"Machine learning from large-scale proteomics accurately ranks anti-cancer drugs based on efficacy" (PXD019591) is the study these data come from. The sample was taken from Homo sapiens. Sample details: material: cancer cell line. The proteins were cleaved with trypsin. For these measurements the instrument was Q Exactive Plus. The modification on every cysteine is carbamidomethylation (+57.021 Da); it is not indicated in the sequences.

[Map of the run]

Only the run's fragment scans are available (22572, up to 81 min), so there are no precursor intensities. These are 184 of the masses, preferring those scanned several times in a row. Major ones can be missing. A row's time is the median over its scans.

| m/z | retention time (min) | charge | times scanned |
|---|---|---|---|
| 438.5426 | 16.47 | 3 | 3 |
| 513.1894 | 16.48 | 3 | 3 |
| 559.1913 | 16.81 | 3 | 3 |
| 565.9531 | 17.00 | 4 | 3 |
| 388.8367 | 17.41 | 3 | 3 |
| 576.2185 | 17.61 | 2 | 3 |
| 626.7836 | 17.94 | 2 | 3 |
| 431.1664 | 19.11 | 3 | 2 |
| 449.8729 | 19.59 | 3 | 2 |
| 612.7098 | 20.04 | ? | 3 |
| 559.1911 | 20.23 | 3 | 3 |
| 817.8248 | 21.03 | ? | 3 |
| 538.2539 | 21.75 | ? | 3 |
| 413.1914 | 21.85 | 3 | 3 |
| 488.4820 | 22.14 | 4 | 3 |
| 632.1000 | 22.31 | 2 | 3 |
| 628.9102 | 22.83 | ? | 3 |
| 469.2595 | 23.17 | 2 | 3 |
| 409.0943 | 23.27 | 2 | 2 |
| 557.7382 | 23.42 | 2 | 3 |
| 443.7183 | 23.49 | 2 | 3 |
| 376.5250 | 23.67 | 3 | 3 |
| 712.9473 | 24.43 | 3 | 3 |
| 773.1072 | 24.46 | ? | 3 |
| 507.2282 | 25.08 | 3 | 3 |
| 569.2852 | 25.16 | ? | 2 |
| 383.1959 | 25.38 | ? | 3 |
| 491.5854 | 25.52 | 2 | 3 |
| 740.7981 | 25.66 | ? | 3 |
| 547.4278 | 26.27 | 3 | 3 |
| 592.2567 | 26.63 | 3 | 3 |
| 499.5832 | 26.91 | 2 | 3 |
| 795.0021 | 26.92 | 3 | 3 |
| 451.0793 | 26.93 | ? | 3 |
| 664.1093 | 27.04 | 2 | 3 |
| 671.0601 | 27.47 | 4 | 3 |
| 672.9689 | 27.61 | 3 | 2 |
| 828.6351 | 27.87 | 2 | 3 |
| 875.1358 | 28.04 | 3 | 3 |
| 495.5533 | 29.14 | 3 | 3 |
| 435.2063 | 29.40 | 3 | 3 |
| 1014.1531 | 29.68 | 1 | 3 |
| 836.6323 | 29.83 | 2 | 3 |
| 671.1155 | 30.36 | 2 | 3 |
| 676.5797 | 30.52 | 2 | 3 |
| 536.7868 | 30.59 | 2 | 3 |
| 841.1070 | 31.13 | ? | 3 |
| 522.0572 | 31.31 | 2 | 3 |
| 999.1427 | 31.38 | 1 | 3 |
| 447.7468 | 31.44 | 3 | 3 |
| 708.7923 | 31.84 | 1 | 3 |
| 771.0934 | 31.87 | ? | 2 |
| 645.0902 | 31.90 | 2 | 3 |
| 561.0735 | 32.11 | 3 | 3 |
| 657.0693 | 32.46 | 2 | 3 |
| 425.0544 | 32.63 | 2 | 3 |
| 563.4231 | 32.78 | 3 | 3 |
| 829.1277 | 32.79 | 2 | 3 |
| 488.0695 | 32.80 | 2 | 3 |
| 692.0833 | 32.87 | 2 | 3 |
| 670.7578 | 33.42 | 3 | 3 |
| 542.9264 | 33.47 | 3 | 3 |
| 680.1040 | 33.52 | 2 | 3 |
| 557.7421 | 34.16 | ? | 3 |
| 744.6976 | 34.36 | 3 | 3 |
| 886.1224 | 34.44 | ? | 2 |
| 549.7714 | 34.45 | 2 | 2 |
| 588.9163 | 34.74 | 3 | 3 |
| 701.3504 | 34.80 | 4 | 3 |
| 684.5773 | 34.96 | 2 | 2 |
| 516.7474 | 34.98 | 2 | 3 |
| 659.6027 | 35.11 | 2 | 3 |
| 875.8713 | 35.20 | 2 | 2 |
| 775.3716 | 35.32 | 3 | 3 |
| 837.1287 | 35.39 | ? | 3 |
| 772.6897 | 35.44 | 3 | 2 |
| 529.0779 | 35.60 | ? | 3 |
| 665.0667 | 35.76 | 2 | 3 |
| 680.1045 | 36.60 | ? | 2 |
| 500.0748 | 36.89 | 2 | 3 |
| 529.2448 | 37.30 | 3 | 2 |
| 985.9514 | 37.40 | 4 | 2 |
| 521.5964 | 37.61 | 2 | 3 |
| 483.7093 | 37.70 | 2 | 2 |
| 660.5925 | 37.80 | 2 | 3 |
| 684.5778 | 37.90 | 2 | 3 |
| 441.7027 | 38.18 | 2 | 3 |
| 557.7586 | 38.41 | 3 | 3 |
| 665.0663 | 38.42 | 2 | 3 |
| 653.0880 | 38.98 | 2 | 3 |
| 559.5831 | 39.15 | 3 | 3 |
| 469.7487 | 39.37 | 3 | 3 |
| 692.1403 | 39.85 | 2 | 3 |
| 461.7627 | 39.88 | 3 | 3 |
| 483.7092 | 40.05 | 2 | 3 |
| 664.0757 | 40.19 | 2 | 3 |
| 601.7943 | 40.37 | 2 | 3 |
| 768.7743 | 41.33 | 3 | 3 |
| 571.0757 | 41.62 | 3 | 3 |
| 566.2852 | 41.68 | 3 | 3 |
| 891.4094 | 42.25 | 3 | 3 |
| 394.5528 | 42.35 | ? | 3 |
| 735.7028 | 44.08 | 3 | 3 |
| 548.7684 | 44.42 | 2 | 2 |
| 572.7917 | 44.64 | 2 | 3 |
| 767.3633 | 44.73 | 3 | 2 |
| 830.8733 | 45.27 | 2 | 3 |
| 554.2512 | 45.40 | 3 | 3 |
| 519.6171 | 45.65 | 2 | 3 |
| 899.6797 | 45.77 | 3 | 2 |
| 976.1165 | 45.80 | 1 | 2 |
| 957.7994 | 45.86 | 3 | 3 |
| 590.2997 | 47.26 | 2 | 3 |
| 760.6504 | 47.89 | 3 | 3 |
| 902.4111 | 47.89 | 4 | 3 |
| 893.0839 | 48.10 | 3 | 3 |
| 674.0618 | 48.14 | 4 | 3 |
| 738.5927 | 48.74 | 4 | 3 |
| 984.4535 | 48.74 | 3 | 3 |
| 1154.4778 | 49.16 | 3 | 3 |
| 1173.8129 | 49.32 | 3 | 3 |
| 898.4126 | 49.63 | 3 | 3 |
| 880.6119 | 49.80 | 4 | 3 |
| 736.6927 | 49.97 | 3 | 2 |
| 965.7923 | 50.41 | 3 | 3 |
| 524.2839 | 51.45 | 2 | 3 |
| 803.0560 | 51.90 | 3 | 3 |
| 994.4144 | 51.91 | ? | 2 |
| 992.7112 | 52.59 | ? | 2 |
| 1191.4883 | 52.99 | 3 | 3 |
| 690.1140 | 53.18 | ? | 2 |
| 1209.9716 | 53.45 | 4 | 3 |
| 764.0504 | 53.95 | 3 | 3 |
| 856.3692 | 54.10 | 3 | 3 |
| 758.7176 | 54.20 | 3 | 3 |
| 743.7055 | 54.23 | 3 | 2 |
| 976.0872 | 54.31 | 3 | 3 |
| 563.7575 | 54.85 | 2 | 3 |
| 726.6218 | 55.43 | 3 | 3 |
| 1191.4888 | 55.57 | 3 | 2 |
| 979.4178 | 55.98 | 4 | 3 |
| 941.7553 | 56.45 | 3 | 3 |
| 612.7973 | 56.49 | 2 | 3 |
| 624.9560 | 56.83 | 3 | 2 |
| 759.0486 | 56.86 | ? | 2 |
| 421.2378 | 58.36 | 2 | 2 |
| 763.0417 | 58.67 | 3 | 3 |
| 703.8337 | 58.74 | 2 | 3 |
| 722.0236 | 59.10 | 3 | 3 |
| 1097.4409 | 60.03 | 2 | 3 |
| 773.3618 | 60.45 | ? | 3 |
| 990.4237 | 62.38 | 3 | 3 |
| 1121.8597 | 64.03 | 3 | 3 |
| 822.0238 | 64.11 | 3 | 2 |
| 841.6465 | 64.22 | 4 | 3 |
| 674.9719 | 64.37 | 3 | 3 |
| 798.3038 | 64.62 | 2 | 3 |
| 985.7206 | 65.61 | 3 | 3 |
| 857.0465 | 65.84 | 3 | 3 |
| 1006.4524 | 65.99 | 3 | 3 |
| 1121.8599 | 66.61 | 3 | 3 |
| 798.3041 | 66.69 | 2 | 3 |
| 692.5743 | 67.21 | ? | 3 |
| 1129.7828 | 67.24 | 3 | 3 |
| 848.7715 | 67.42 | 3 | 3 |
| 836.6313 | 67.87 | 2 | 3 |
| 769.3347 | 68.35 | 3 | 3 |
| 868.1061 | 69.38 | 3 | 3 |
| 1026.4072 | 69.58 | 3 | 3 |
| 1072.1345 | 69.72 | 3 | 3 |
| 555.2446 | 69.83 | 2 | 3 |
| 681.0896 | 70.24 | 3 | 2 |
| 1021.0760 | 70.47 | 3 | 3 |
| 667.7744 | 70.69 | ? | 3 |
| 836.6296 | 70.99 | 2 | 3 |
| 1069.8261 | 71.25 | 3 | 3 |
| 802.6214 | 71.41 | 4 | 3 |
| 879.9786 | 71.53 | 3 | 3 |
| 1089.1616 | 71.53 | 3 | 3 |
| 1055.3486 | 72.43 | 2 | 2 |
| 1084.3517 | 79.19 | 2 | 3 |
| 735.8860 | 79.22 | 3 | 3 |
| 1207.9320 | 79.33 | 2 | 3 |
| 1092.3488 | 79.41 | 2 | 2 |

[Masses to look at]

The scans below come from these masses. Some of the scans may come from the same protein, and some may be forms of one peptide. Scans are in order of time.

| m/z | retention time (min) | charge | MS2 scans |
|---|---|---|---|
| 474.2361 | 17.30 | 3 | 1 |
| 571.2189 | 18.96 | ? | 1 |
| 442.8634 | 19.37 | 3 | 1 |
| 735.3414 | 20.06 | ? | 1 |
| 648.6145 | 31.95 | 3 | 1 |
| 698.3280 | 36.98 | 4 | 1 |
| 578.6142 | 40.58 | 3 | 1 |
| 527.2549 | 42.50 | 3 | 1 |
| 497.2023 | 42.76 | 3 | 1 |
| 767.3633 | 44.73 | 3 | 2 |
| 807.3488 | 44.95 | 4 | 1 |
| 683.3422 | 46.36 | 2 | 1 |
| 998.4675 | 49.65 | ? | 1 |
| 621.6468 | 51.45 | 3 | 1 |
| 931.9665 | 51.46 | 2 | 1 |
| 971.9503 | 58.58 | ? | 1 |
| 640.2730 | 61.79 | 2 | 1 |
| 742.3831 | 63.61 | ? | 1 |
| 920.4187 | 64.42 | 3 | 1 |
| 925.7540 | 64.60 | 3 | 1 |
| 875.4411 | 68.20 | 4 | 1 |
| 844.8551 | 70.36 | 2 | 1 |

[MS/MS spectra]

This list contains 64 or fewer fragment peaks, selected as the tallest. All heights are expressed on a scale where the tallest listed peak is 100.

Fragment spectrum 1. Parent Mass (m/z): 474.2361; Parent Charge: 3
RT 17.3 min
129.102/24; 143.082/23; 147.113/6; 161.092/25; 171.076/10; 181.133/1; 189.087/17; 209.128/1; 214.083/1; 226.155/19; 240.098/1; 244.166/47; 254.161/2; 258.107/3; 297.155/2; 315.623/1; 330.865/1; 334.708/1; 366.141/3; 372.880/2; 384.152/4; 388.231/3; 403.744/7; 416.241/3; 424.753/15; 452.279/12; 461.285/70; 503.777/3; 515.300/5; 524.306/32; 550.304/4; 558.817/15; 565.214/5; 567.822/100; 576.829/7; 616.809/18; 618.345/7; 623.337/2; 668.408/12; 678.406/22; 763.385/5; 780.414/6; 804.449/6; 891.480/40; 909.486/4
Peptide call: STSGS(ph)PRPAGAKPK
Reliability: confident, 98%
From: Isoform 2 of Histone deacetylase complex subunit SAP130 (SAP130, Q9H0E3-2)
Fragment ions: 567.822 is y12-H3PO4++; 461.285 is y9++; 244.166 is y2; 524.306 is y11-H3PO4++; 161.092 is a2; 129.102 is y1-H2O; 226.155 is y2-H2O; 616.809 is y12++; 189.087 is b2; 668.408 is y7; 171.076 is b2-H2O; 618.345 is y13-H3PO4++; 147.113 is y1; 258.107 is b3-H2O; 297.155 is PAGA internal; 254.161 is PR internal; 334.708 is y7++

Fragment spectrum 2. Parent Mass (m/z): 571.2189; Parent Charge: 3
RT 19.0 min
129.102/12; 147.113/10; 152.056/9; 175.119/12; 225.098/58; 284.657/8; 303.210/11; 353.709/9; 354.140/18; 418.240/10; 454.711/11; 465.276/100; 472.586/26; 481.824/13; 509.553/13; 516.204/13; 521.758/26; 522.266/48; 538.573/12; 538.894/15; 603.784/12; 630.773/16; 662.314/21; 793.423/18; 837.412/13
Peptide call: SHES(ph)PSDTEEDDRK
Reliability: tentative, 55%
Alternative assignments: SHESPS(ph)DTEEDDRK (doubtful, 30%); SHESPSDT(ph)EEDDRK (doubtful, 5%)
From: Forkhead box protein N3 (FOXN3, O00409)
Fragment ions, assuming the first: 225.098 is b2; 662.314 is y5; 354.140 is b3; 630.773 is y11-H3PO4++; 516.204 is EDDR internal; 129.102 is y1-H2O; 303.210 is y2; 418.240 is y3; 147.113 is y1

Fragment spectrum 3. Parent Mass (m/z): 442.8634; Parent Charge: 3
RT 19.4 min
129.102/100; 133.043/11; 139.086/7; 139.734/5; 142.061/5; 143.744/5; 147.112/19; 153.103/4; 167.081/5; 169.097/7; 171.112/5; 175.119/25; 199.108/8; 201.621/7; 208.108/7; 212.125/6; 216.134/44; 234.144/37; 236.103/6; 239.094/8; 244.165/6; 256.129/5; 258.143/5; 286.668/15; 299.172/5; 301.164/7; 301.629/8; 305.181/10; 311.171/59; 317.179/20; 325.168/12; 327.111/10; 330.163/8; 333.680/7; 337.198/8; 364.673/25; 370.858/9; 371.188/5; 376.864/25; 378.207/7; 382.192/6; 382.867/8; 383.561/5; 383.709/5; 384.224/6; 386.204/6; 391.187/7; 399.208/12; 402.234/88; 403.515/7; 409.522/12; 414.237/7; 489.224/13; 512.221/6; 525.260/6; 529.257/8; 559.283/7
Peptide call: SKTPSS(ph)PCPASK
Reliability: fairly confident, 95%
From: Inner centromere protein (INCENP, Q9NQS7)
Fragment ions: 129.102 is y1-H2O; 402.234 is y4; 216.134 is b2; 234.144 is y2; 364.673 is y7-H3PO4++; 317.179 is b3; 147.112 is y1; 133.043 is imm. C(cam); 305.181 is y3; 199.108 is b2-NH3; 330.163 is y6++; 201.621 is y4++; 414.237 is b4; 384.224 is y4-H2O; 299.172 is b3-H2O; 256.129 is PAS internal

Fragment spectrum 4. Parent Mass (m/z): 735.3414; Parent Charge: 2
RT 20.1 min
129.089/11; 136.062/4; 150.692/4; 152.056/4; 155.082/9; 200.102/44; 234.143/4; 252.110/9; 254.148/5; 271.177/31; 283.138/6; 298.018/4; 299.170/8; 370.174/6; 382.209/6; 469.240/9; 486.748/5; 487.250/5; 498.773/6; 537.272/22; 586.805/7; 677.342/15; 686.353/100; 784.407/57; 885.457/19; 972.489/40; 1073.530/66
Peptide call: AGAVTSTPNRNS(ph)SK
Reliability: leaning, 65%
Alternative assignments: AGAVTSTPNRNSS(ph)K (doubtful, 25%)
From: Protein phosphatase 1H (PPM1H, Q9ULR3)
Fragment ions, assuming the first: 686.353 is p-H3PO4++; 1073.530 is y10-H3PO4; 784.407 is y7-H3PO4; 200.102 is b3; 972.489 is y9-H3PO4; 271.177 is a4; 537.272 is y10-H3PO4++; 885.457 is y8-H3PO4; 469.240 is b6-H2O; 299.170 is b4; 586.805 is y11-H3PO4++; 382.209 is b5-H2O; 487.250 is b6; 486.748 is y9-H3PO4++; 234.143 is y2

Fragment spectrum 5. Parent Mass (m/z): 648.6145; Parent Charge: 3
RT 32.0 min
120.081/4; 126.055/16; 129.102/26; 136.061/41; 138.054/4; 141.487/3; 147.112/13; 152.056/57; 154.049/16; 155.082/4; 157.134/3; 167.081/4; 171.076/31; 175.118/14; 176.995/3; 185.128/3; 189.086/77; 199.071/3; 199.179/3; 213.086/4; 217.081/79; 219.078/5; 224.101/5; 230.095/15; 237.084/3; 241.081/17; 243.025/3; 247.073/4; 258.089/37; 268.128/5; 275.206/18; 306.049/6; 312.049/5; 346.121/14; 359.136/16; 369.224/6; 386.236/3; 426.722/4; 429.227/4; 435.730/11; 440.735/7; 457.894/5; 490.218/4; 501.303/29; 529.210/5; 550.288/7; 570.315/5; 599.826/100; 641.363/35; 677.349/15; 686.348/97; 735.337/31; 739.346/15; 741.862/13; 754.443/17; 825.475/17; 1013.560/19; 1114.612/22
Peptide call: SEEEPCTSTAIAS(ph)PEKK
Reliability: confident, 99%
From: Nucleolar protein 58 (NOP58, Q9Y2X3)
Fragment ions: 686.348 is y13-H3PO4++; 217.081 is b2; 189.086 is a2; 258.089 is PC internal; 641.363 is y6-H3PO4; 735.337 is y13++; 501.303 is y4; 129.102 is y1-H2O; 1114.612 is y11-H3PO4; 1013.560 is y10-H3PO4; 275.206 is y2; 825.475 is y8-H3PO4; 754.443 is y7-H3PO4; 359.136 is PCT internal; 739.346 is y6; 230.095 is PC-CO internal; 346.121 is b3; 147.112 is y1; 570.315 is y5-H3PO4; 426.722 is y7++; 386.236 is y3-H2O; 157.134 is AI-CO internal; 199.071 is b2-H2O; 185.128 is AI internal

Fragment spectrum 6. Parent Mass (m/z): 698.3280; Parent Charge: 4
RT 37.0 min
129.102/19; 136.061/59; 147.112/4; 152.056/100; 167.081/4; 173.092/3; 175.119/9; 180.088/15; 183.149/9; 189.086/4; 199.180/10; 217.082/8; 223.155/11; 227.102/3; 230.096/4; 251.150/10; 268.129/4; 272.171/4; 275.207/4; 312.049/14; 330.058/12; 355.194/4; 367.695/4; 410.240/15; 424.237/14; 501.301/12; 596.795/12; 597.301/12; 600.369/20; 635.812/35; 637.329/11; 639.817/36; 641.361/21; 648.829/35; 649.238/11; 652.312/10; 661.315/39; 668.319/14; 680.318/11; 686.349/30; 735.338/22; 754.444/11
Compared with scan 5, this peptide measures about 846.46 Da heavier. The peaks in common include scan 5's y1, y2, y4 and y13++.
Peptide call: HIKEEPLSEEEPCTSTAIAS(ph)PEKK
Reliability: fairly confident, 90%
From: Nucleolar protein 58 (NOP58, Q9Y2X3)
Fragment ions: 661.315 is b11++; 686.349 is y13-H3PO4++; 735.338 is y13++; 641.361 is y6-H3PO4; 129.102 is y1-H2O; 424.237 is b7++; 501.301 is y4; 597.301 is b10++ iso1; 596.795 is b10++; 754.444 is y7-H3PO4; 637.329 is b5; 223.155 is a2; 652.312 is b11-H2O++; 251.150 is b2; 147.112 is y1; 367.695 is b6++; 275.207 is y2

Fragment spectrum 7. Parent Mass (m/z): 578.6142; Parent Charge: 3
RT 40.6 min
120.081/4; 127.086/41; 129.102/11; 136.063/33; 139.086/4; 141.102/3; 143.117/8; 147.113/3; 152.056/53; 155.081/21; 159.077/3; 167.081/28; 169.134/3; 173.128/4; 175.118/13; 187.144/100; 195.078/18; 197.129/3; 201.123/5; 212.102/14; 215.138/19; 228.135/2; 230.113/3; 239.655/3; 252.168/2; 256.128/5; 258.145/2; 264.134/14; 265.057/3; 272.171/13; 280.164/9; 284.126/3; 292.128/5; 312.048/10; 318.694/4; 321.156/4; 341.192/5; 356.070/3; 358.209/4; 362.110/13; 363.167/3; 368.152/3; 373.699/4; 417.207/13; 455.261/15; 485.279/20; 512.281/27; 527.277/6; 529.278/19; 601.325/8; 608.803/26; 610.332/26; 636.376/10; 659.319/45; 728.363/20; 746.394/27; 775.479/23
Peptide call: TLSDPPS(ph)PLPHGPPNK
Reliability: fairly confident, 90%
From: Arf-GAP with SH3 domain, ANK repeat and PH domain-containing protein 1 (ASAP1, Q9ULH1)
Fragment ions: 187.144 is a2; 659.319 is y12++; 512.281 is y5; 746.394 is y7; 610.332 is y12-H3PO4++; 215.138 is b2; 455.261 is y4; 362.110 is PPS(ph) internal; 129.102 is y1-H2O; 373.699 is y7++; 358.209 is y3; 197.129 is b2-H2O; 147.113 is y1; 228.135 is y4++

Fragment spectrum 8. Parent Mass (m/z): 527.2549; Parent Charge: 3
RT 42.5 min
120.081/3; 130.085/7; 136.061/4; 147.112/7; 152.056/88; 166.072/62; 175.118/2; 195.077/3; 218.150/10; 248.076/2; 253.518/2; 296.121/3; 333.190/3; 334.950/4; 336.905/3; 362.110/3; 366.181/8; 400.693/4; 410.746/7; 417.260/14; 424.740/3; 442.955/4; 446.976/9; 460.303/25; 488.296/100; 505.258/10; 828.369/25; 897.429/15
Peptide call: RLFAPPS(ph)PETGEAK
Reliability: confident, 99%
From: PR domain zinc finger protein 8 (PRDM8, Q9NQV8)
Fragment ions: 488.296 is b4; 460.303 is a4; 897.429 is y9-H3PO4; 417.260 is b3; 505.258 is y5; 218.150 is y2; 366.181 is y7++; 147.112 is y1; 130.085 is y1-NH3; 400.693 is y8-H3PO4++; 333.190 is b6-NH3++; 424.740 is b8-H3PO4++; 362.110 is PPS(ph) internal; 120.081 is imm. F

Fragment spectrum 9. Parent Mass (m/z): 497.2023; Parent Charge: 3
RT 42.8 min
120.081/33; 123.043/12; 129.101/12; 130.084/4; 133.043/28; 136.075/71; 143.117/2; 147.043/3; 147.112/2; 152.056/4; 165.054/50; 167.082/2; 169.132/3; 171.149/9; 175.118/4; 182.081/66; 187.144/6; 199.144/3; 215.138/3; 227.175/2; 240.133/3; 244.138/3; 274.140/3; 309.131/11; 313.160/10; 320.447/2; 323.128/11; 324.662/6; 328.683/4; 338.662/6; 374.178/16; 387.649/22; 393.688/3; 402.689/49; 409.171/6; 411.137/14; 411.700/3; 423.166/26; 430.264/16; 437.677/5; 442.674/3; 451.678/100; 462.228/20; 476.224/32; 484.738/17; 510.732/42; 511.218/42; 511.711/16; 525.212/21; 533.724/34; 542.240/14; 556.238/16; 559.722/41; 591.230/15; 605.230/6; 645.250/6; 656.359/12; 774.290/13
Peptide call: SRS(ph)PHEAGFCVY
Reliability: fairly confident, 95%
From: RNA-binding protein 12 (RBM12, Q9NTZ6)
Fragment ions: 451.678 is b8++; 136.075 is imm. Y; 182.081 is y1; 402.689 is b8-H3PO4++; 120.081 is imm. F; 476.224 is b9-H3PO4++; 133.043 is imm. C(cam); 423.166 is b7++; 387.649 is b6++; 525.212 is b9++; 374.178 is b7-H3PO4++; 556.238 is b10-H3PO4++; 411.137 is b3; 774.290 is b6; 323.128 is b5++; 313.160 is b3-H3PO4; 645.250 is b5; 338.662 is b6-H3PO4++; 605.230 is b10++; 442.674 is b8-H2O++; 274.140 is b5-H3PO4++; 244.138 is b2

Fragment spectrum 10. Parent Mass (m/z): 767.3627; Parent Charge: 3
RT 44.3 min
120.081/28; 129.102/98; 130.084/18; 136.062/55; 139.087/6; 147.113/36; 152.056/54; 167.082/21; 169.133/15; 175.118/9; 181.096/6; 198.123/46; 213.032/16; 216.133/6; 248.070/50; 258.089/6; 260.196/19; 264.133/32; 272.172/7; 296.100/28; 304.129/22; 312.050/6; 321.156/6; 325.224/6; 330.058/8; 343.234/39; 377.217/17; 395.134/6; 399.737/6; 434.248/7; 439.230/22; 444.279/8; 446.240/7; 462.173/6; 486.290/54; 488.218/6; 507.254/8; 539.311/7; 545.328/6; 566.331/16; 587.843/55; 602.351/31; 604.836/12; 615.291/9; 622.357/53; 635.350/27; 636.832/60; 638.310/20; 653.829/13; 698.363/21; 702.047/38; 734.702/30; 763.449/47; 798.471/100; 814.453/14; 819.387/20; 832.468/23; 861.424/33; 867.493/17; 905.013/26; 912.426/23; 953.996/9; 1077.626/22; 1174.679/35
Peptide call: KS(ph)PSGPVKS(ph)PPLS(ph)PVGTTPVK
Reliability: fairly confident, 95%
From: Ashwin (C2orf49, Q9BVC5)
Fragment ions: 798.471 is y8; 129.102 is y1-H2O; 636.832 is y12++; 587.843 is y12-H3PO4++; 763.449 is b8-H3PO4; 198.123 is b2-H3PO4; 343.234 is y3; 147.113 is y1; 1174.679 is y12-H3PO4; 861.424 is b8; 602.351 is y6; 734.702 is p-H3PO4+++; 296.100 is b2; 635.350 is b7-H3PO4; 1077.626 is y11-H3PO4; 439.230 is b5-H3PO4; 130.084 is y1-NH3; 867.493 is y9-H3PO4; 566.331 is PSGPVK internal; 953.996 is y19-H3PO4++; 444.279 is y4; 434.248 is y9-H3PO4++; 325.224 is y3-H2O; 399.737 is y8++; 545.328 is y5; 462.173 is b4-H2O

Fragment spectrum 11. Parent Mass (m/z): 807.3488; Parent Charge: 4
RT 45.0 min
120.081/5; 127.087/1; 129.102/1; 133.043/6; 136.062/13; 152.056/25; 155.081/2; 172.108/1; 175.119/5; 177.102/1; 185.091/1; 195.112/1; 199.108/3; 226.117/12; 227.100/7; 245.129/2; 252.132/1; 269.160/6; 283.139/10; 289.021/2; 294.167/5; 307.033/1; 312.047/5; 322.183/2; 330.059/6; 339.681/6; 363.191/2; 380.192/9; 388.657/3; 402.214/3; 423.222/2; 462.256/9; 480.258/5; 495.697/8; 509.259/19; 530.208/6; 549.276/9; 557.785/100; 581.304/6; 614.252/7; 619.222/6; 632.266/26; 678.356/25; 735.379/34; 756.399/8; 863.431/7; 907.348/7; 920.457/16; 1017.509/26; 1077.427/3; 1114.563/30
Peptide call: RHS(ph)VSEMTSCPEPQGFSDPPGQGPTGTFR
Reliability: fairly confident, 85%
Alternative assignments: RHSVS(ph)EMTSCPEPQGFSDPPGQGPTGTFR (doubtful, 10%)
From: Proline-rich protein 5 (PRR5, P85299)
Fragment ions, assuming the first: 557.785 is y11++; 735.379 is y7; 1114.563 is y11; 1017.509 is y10; 632.266 is PQGFSD internal; 678.356 is y6; 509.259 is y10++; 920.457 is y9; 226.117 is PQ internal; 283.139 is PQG internal; 462.256 is b4-H3PO4; 549.276 is y11-NH3++; 380.192 is PPGQ internal; 495.697 is b8-H2O++; 863.431 is y8; 907.348 is b7; 619.222 is b10-H2O++; 133.043 is imm. C(cam); 581.304 is y5; 339.681 is y6++; 120.081 is imm. F; 480.258 is y4; 294.167 is b2; 175.119 is y1; 1077.427 is b9-H2O; 388.657 is b6++; 199.108 is PT internal; 322.183 is y2; 363.191 is b3-H3PO4; 155.081 is PG internal; 252.132 is PPG internal; 127.087 is PG-CO internal; 195.112 is PP internal

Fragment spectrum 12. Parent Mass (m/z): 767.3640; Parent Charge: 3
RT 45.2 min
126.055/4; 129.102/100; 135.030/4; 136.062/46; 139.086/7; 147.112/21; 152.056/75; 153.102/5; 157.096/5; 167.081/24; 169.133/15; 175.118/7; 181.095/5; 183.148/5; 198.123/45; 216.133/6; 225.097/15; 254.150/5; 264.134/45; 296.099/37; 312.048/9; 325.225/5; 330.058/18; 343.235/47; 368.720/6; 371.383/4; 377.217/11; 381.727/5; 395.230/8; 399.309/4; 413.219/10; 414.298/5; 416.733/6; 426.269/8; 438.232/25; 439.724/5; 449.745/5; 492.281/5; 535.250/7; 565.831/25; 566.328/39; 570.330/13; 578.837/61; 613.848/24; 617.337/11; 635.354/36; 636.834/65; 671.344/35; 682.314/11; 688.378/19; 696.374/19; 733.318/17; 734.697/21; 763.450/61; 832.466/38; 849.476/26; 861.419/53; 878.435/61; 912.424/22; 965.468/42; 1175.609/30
Same precursor as scan 10. A modification may sit on another residue here, which would move the fragments between the two sites. The peaks in common include that scan's b2, b8, y1, y3 and y12++.
Peptide call: KS(ph)PSGPVKS(ph)PPLSPVGTT(ph)PVK
Reliability: leaning, 80%
Alternative assignments: KSPS(ph)GPVKS(ph)PPLSPVGTT(ph)PVK (doubtful, 10%); KS(ph)PSGPVKS(ph)PPLSPVGT(ph)TPVK (doubtful, 5%)
From: Ashwin (C2orf49, Q9BVC5)
Fragment ions, assuming the first: 129.102 is y1-H2O; 636.834 is y12++; 878.435 is y8; 763.450 is b8-H3PO4; 861.419 is b8; 343.235 is y3; 198.123 is b2-H3PO4; 965.468 is y9; 566.328 is PSGPVK internal; 296.099 is b2; 635.354 is b7-H3PO4; 671.344 is y13-H3PO4++; 1175.609 is y11; 438.232 is PSGPV internal; 147.112 is y1; 734.697 is p-H3PO4+++; 733.318 is b7; 682.314 is y6; 426.269 is y4-H3PO4; 395.230 is PPLS internal; 439.724 is y8++; 492.281 is PPLSP internal; 157.096 is VG internal; 254.150 is GPV internal

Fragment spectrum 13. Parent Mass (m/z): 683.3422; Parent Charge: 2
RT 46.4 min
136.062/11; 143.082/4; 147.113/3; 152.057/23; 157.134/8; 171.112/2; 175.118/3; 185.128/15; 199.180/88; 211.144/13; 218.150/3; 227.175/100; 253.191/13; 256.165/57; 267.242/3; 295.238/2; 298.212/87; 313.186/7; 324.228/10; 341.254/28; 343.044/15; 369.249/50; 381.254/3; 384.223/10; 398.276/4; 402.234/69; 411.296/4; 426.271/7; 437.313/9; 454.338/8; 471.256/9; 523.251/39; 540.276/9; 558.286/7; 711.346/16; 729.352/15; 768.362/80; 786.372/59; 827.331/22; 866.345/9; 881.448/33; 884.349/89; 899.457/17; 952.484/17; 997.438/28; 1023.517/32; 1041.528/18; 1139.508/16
Peptide call: LLAALGGNSS(ph)PSAK
Reliability: fairly confident, 95%
From: Large ribosomal subunit protein P2 (RPLP2, P05387)
Fragment ions: 227.175 is b2; 884.349 is y9; 199.180 is a2; 298.212 is b3; 402.234 is y4; 786.372 is y9-H3PO4; 256.165 is LAA internal; 369.249 is b4; 997.438 is y10; 341.254 is a4; 827.331 is y8; 1041.528 is y12-H3PO4; 899.457 is y10-H3PO4; 1139.508 is y12; 729.352 is y8-H3PO4; 185.128 is LA internal; 384.223 is y4-H2O; 471.256 is y5-H3PO4; 866.345 is y9-H2O; 157.134 is LA-CO internal; 313.186 is AALG internal; 558.286 is y6-H3PO4; 143.082 is AA internal; 218.150 is y2; 147.113 is y1; 171.112 is LG internal

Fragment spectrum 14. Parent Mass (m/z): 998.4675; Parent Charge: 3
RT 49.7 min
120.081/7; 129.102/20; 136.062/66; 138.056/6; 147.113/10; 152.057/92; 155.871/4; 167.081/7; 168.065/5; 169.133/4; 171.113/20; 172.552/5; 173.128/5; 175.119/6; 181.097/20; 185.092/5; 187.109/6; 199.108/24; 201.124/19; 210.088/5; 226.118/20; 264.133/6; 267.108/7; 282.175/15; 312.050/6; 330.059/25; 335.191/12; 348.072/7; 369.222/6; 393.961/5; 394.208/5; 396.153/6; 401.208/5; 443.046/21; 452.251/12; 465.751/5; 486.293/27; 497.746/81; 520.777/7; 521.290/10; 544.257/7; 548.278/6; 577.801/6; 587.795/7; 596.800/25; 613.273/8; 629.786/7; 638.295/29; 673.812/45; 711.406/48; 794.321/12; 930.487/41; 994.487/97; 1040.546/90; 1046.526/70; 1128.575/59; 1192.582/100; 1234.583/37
Peptide call: LSVGS(ph)VTSRPST(ph)PTLGTPTPQTM(ox)SVSTK
Reliability: doubtful, 15%
Alternative assignments: LSVGS(ph)VTSRPS(ph)TPTLGTPTPQTM(ox)SVSTK (doubtful, 10%); LSVGSVT(ph)SRPST(ph)PTLGTPTPQTM(ox)SVSTK (doubtful, 5%); LSVGSVTS(ph)RPST(ph)PTLGTPTPQTM(ox)SVSTK (doubtful, 5%); anything else (leaning, 65%)
From: Transcription initiation factor TFIID subunit 9 (TAF9, Q16594), if the peptide is right
Fragment ions, assuming the first: 1192.582 is y11; 994.487 is y9; 497.746 is y9++; 930.487 is y9-CH4SO; 1234.583 is b12-H3PO4; 596.800 is y11++; 129.102 is y1-H2O; 201.124 is b2; 335.191 is y3; 521.290 is y5; 147.113 is y1; 587.795 is y11-H2O++; 548.278 is y10++; 173.128 is a2; 465.751 is y9-CH4SO++

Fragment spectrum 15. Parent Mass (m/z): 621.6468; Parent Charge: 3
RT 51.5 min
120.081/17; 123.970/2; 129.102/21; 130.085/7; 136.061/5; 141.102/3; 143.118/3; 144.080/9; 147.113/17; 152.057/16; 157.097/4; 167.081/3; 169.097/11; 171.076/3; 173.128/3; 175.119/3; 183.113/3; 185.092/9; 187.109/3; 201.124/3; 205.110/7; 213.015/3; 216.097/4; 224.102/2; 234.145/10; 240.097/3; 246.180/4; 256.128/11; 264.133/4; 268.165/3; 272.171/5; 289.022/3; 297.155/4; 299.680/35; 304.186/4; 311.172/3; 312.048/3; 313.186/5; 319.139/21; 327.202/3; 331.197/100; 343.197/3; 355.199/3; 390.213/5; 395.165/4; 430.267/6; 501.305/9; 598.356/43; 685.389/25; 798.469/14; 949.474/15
Peptide call: GGTSQVGS(ph)PTLLSPAVPSK
Reliability: fairly confident, 85%
Alternative assignments: GGTS(ph)QVGSPTLLSPAVPSK (doubtful, 10%); GGTSQVGSPT(ph)LLSPAVPSK (doubtful, 5%)
From: Structure-specific endonuclease subunit SLX4 (SLX4, Q8IY92)
Fragment ions, assuming the first: 331.197 is y3; 598.356 is y6; 299.680 is y6++; 685.389 is y7; 129.102 is y1-H2O; 147.113 is y1; 798.469 is y8; 169.097 is PA internal; 256.128 is SPA internal; 234.145 is y2; 501.305 is y5; 185.092 is SP internal; 130.085 is y1-NH3; 430.267 is y4; 313.186 is y3-H2O; 216.097 is b3; 157.097 is y3-H2O++; 355.199 is SPAV internal; 173.128 is LS-CO internal; 201.124 is LS internal; 141.102 is PA-CO internal; 343.197 is y7++; 268.165 is PAV internal; 183.113 is LS-H2O internal; 167.081 is SP-H2O internal

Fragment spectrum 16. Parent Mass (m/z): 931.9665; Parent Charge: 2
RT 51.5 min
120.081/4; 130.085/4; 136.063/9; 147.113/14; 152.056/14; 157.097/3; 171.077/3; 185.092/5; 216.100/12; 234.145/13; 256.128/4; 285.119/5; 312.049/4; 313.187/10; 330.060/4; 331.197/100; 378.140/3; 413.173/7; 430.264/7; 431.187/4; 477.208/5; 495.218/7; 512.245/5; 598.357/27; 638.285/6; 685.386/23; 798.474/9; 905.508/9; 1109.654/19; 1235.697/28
The same neutral mass as scan 15, in a different charge state and at about the same time. Recurring here: that scan's b3, y1, y2, y3, y4, y6, y7 and y8.
Peptide call: GGTSQVGS(ph)PTLLSPAVPSK
Reliability: confident, 98%
From: Structure-specific endonuclease subunit SLX4 (SLX4, Q8IY92)
Fragment ions: 331.197 is y3; 1235.697 is y13-H3PO4; 598.357 is y6; 685.386 is y7; 1109.654 is y11; 147.113 is y1; 234.145 is y2; 216.100 is b3; 313.187 is y3-H2O; 798.474 is y8; 413.173 is b5-H2O; 430.264 is y4; 512.245 is b6-H2O; 285.119 is b4-H2O; 185.092 is SP internal; 431.187 is b5; 130.085 is y1-NH3; 256.128 is SPA internal; 157.097 is VG internal

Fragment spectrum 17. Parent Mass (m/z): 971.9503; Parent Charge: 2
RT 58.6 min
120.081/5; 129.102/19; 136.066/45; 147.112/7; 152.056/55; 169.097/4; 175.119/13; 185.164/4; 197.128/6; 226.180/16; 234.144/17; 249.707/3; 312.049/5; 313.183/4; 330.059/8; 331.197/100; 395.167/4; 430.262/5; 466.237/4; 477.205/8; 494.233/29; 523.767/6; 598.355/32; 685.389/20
Peptide call: GGTS(ph)QVGS(ph)PTLLSPAVPSK
Reliability: doubtful, 25%
Alternative assignments: GGTSQVGS(ph)PT(ph)LLSPAVPSK (doubtful, 20%); GGT(ph)SQVGS(ph)PTLLSPAVPSK (doubtful, 10%); GGTSQVGS(ph)PTLLS(ph)PAVPSK (doubtful, 10%); anything else (doubtful, 35%)
From: Structure-specific endonuclease subunit SLX4 (SLX4, Q8IY92), if the peptide is right
Fragment ions, assuming the first: 331.197 is y3; 598.355 is y6; 685.389 is y7; 129.102 is y1-H2O; 234.144 is y2; 147.112 is y1; 197.128 is VP internal; 430.262 is y4; 313.183 is y3-H2O; 169.097 is PA internal

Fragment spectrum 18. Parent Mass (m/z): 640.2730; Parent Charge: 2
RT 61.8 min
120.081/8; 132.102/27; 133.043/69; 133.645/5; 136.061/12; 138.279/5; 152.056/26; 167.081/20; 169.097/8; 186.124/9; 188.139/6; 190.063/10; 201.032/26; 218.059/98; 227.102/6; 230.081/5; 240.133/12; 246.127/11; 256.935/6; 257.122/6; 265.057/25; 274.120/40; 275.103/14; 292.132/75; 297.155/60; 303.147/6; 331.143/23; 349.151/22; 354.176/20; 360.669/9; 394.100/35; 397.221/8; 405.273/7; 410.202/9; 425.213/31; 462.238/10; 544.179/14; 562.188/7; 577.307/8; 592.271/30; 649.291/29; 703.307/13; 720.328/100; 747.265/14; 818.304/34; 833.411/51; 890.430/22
Peptide call: S(ph)PEPAQGALGCL
Reliability: confident, 99%
From: H2.0-like homeobox protein (HLX, Q14774)
Fragment ions: 720.328 is b8-H3PO4; 218.059 is GC internal; 292.132 is y2; 133.043 is imm. C(cam); 297.155 is PAQ internal; 833.411 is b9-H3PO4; 274.120 is y2-H2O; 394.100 is b3; 818.304 is b8; 425.213 is PAQGA internal; 592.271 is b6-H3PO4; 649.291 is b7-H3PO4; 132.102 is y1; 265.057 is b2; 331.143 is y3-H2O; 890.430 is b10-H3PO4; 349.151 is y3; 354.176 is PAQG internal; 167.081 is b2-H3PO4; 747.265 is b7; 544.179 is b5-H2O; 462.238 is y4; 190.063 is GC-CO internal; 169.097 is PA internal; 562.188 is b5; 227.102 is PE internal; 257.122 is AQG internal

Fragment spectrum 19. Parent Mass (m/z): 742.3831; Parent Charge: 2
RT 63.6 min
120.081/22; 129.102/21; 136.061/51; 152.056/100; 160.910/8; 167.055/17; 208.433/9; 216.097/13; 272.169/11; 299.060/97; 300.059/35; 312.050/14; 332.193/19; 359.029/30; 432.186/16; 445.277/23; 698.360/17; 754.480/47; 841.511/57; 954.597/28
Peptide call: S(ph)FSQLSPLVLGQK
Reliability: tentative, 50%
Alternative assignments: SFS(ph)QLSPLVLGQK (tentative, 40%)
From: PR domain zinc finger protein 8 (PRDM8, Q9NQV8)
Fragment ions, assuming the first: 841.511 is y8; 754.480 is y7; 954.597 is y9; 445.277 is y4; 120.081 is imm. F; 129.102 is y1-H2O; 332.193 is y3; 432.186 is b4-H3PO4

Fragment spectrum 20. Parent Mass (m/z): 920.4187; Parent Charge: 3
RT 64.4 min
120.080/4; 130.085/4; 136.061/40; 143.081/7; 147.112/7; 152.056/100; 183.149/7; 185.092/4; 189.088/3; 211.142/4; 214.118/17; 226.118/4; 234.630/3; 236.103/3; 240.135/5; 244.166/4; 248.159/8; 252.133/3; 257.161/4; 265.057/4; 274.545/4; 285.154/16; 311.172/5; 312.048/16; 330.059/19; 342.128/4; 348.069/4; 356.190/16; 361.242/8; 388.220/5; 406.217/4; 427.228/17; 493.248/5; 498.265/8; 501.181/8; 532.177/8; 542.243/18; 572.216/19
Peptide call: AAAAAAAATMALAAPSS(ph)PTPES(ph)PTMLTK
Reliability: tentative, 40%
Alternative assignments: AAAAAAAAT(ph)MALAAPSSPTPES(ph)PTMLTK (doubtful, 15%); AAAAAAAATMALAAPS(ph)SPTPES(ph)PTMLTK (doubtful, 10%); AAAAAAAATMALAAPSSPT(ph)PES(ph)PTMLTK (doubtful, 10%); anything else (doubtful, 25%)
From: Inner centromere protein (INCENP, Q9NQS7), if the peptide is right
Fragment ions, assuming the first: 542.243 is y9++; 427.228 is b6; 214.118 is b3; 285.154 is b4; 356.190 is b5; 498.265 is b7; 248.159 is y2; 361.242 is y3; 143.081 is b2; 147.112 is y1; 240.135 is AAP internal; 493.248 is y9-H3PO4++; 130.085 is y1-NH3; 257.161 is a4

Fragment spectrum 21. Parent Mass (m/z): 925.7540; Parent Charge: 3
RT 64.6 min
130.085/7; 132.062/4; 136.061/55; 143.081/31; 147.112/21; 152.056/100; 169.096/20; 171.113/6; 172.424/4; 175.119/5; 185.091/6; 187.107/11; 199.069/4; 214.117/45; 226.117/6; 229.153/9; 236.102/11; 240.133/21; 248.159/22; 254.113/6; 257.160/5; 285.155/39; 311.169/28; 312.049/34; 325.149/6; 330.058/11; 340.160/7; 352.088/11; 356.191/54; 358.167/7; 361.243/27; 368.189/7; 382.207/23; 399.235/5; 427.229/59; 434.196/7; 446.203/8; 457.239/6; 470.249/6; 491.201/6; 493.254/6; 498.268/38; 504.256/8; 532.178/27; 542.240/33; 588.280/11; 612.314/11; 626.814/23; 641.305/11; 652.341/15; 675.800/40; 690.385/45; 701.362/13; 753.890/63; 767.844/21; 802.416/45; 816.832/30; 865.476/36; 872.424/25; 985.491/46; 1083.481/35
Peptide call: AAAAAAAATM(ox)ALAAPSS(ph)PTPES(ph)PTMLTK
Reliability: leaning, 70%
Alternative assignments: AAAAAAAATM(ox)ALAAPS(ph)SPTPES(ph)PTMLTK (doubtful, 15%); AAAAAAAATM(ox)ALAAPSSPT(ph)PES(ph)PTMLTK (doubtful, 15%)
From: Inner centromere protein (INCENP, Q9NQS7)
Fragment ions, assuming the first: 427.229 is b6; 356.191 is b5; 985.491 is y9-H3PO4; 214.117 is b3; 690.385 is y6; 675.800 is y12-H3PO4++; 285.155 is b4; 498.268 is b7; 1083.481 is y9; 542.240 is y9++; 143.081 is b2; 816.832 is y14++; 361.243 is y3; 248.159 is y2; 240.133 is AAP internal; 147.112 is y1; 767.844 is y14-H3PO4++; 169.096 is AP internal; 652.341 is b9-H2O; 352.088 is PSS(ph) internal; 130.085 is y1-NH3; 185.091 is PS internal; 493.254 is y9-H3PO4++; 257.160 is a4; 399.235 is a6

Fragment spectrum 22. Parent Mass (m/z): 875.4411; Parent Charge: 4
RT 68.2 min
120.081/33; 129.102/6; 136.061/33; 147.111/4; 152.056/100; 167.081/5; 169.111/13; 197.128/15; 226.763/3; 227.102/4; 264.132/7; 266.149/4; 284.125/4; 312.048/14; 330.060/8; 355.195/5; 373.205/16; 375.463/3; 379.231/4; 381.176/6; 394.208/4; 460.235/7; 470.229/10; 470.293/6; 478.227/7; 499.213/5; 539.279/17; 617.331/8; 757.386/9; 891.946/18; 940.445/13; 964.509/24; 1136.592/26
Peptide call: KILDPNTGEPAPVLSSPPPADVSTFLAFPS(ph)PEK
Reliability: fairly confident, 90%
From: Ran GTPase-activating protein 1 (RANGAP1, P46060)
Fragment ions: 120.081 is imm. F; 1136.592 is b11; 539.279 is y5-H3PO4; 373.205 is y3; 940.445 is y17++; 757.386 is y7-H3PO4; 617.331 is b12++; 478.227 is PPPAD internal; 129.102 is y1-H2O; 470.293 is b4; 381.176 is PPAD internal; 499.213 is PNTGE internal; 355.195 is y3-H2O; 284.125 is GEP internal; 147.111 is y1; 266.149 is PAP internal

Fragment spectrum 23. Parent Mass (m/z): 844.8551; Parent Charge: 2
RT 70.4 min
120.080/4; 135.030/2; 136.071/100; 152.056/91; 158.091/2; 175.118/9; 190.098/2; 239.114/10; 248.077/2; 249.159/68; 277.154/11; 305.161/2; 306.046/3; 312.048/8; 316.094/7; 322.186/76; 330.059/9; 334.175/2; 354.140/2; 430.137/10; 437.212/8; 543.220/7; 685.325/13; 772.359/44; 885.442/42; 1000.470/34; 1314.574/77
Peptide call: YLGGS(ph)MDLSTFDFR
Reliability: confident, 99%
From: Methyl-CpG-binding domain protein 3 (MBD3, O95983)
Fragment ions: 1314.574 is y12-H3PO4; 322.186 is y2; 249.159 is a2; 772.359 is y6; 885.442 is y7; 1000.470 is y8; 685.325 is y5; 277.154 is b2; 175.118 is y1; 437.212 is y3; 120.080 is imm. F; 334.175 is b3; 305.161 is y2-NH3; 158.091 is y1-NH3

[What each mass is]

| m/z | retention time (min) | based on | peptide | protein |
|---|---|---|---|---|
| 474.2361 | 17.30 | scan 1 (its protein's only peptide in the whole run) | STSGS(ph)PRPAGAKPK | SAP130 (rests on one peptide) |
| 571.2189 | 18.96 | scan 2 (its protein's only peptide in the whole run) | SHES(ph)PSDTEEDDRK (site uncertain) | FOXN3 (rests on one peptide) |
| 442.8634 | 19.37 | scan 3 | SKTPSS(ph)PCPASK | INCENP |
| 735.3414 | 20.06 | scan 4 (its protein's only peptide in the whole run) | AGAVTSTPNRNS(ph)SK (site uncertain) | PPM1H (rests on one peptide) |
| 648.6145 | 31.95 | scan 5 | SEEEPCTSTAIAS(ph)PEKK | NOP58 |
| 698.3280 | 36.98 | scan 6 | HIKEEPLSEEEPCTSTAIAS(ph)PEKK | NOP58 |
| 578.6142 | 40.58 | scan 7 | TLSDPPS(ph)PLPHGPPNK | ASAP1 |
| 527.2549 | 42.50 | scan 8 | RLFAPPS(ph)PETGEAK | PRDM8 |
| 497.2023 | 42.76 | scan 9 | SRS(ph)PHEAGFCVY | RBM12 |
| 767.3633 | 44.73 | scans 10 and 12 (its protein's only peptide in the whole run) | KS(ph)PSGPVKS(ph)PPLS(ph)PVGTTPVK | C2orf49 (rests on one peptide) |
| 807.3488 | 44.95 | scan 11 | RHS(ph)VSEMTSCPEPQGFSDPPGQGPTGTFR (site uncertain) | PRR5 |
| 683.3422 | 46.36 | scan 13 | LLAALGGNSS(ph)PSAK | RPLP2 |
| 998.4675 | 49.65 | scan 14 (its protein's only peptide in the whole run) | LSVGS(ph)VTSRPST(ph)PTLGTPTPQTM(ox)SVSTK (only a guess) | TAF9, if the peptide is right (rests on one peptide) |
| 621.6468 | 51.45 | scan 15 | GGTSQVGS(ph)PTLLSPAVPSK (site uncertain) | SLX4 |
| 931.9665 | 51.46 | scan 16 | GGTSQVGS(ph)PTLLSPAVPSK | SLX4 |
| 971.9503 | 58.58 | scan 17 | GGTS(ph)QVGS(ph)PTLLSPAVPSK (only a guess) | SLX4, if the peptide is right |
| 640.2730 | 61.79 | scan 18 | S(ph)PEPAQGALGCL | HLX |
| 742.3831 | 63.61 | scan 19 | S(ph)FSQLSPLVLGQK (site uncertain) | PRDM8 |
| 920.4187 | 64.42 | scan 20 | AAAAAAAATMALAAPSS(ph)PTPES(ph)PTMLTK (only a guess) | INCENP, if the peptide is right |
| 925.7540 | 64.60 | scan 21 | AAAAAAAATM(ox)ALAAPSS(ph)PTPES(ph)PTMLTK (site uncertain) | INCENP |
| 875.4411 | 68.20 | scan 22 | KILDPNTGEPAPVLSSPPPADVSTFLAFPS(ph)PEK | RANGAP1 |
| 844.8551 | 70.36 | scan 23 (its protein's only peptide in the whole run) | YLGGS(ph)MDLSTFDFR | MBD3 (rests on one peptide) |

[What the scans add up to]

- Scans 3 and 21: 2 peptides of Inner centromere protein (INCENP, Q9NQS7). These scans cover residues 127-154 and 476-487 of its 918 residues. Scan 20 may belong here too.
- Scans 5 and 6: 2 peptides of Nucleolar protein 58 (NOP58, Q9Y2X3). These scans cover residues 495-518 of its 529 residues.
- Scans 8 and 19: 2 peptides of PR domain zinc finger protein 8 (PRDM8, Q9NQV8). These scans cover residues 369-382 and 507-519 of its 689 residues.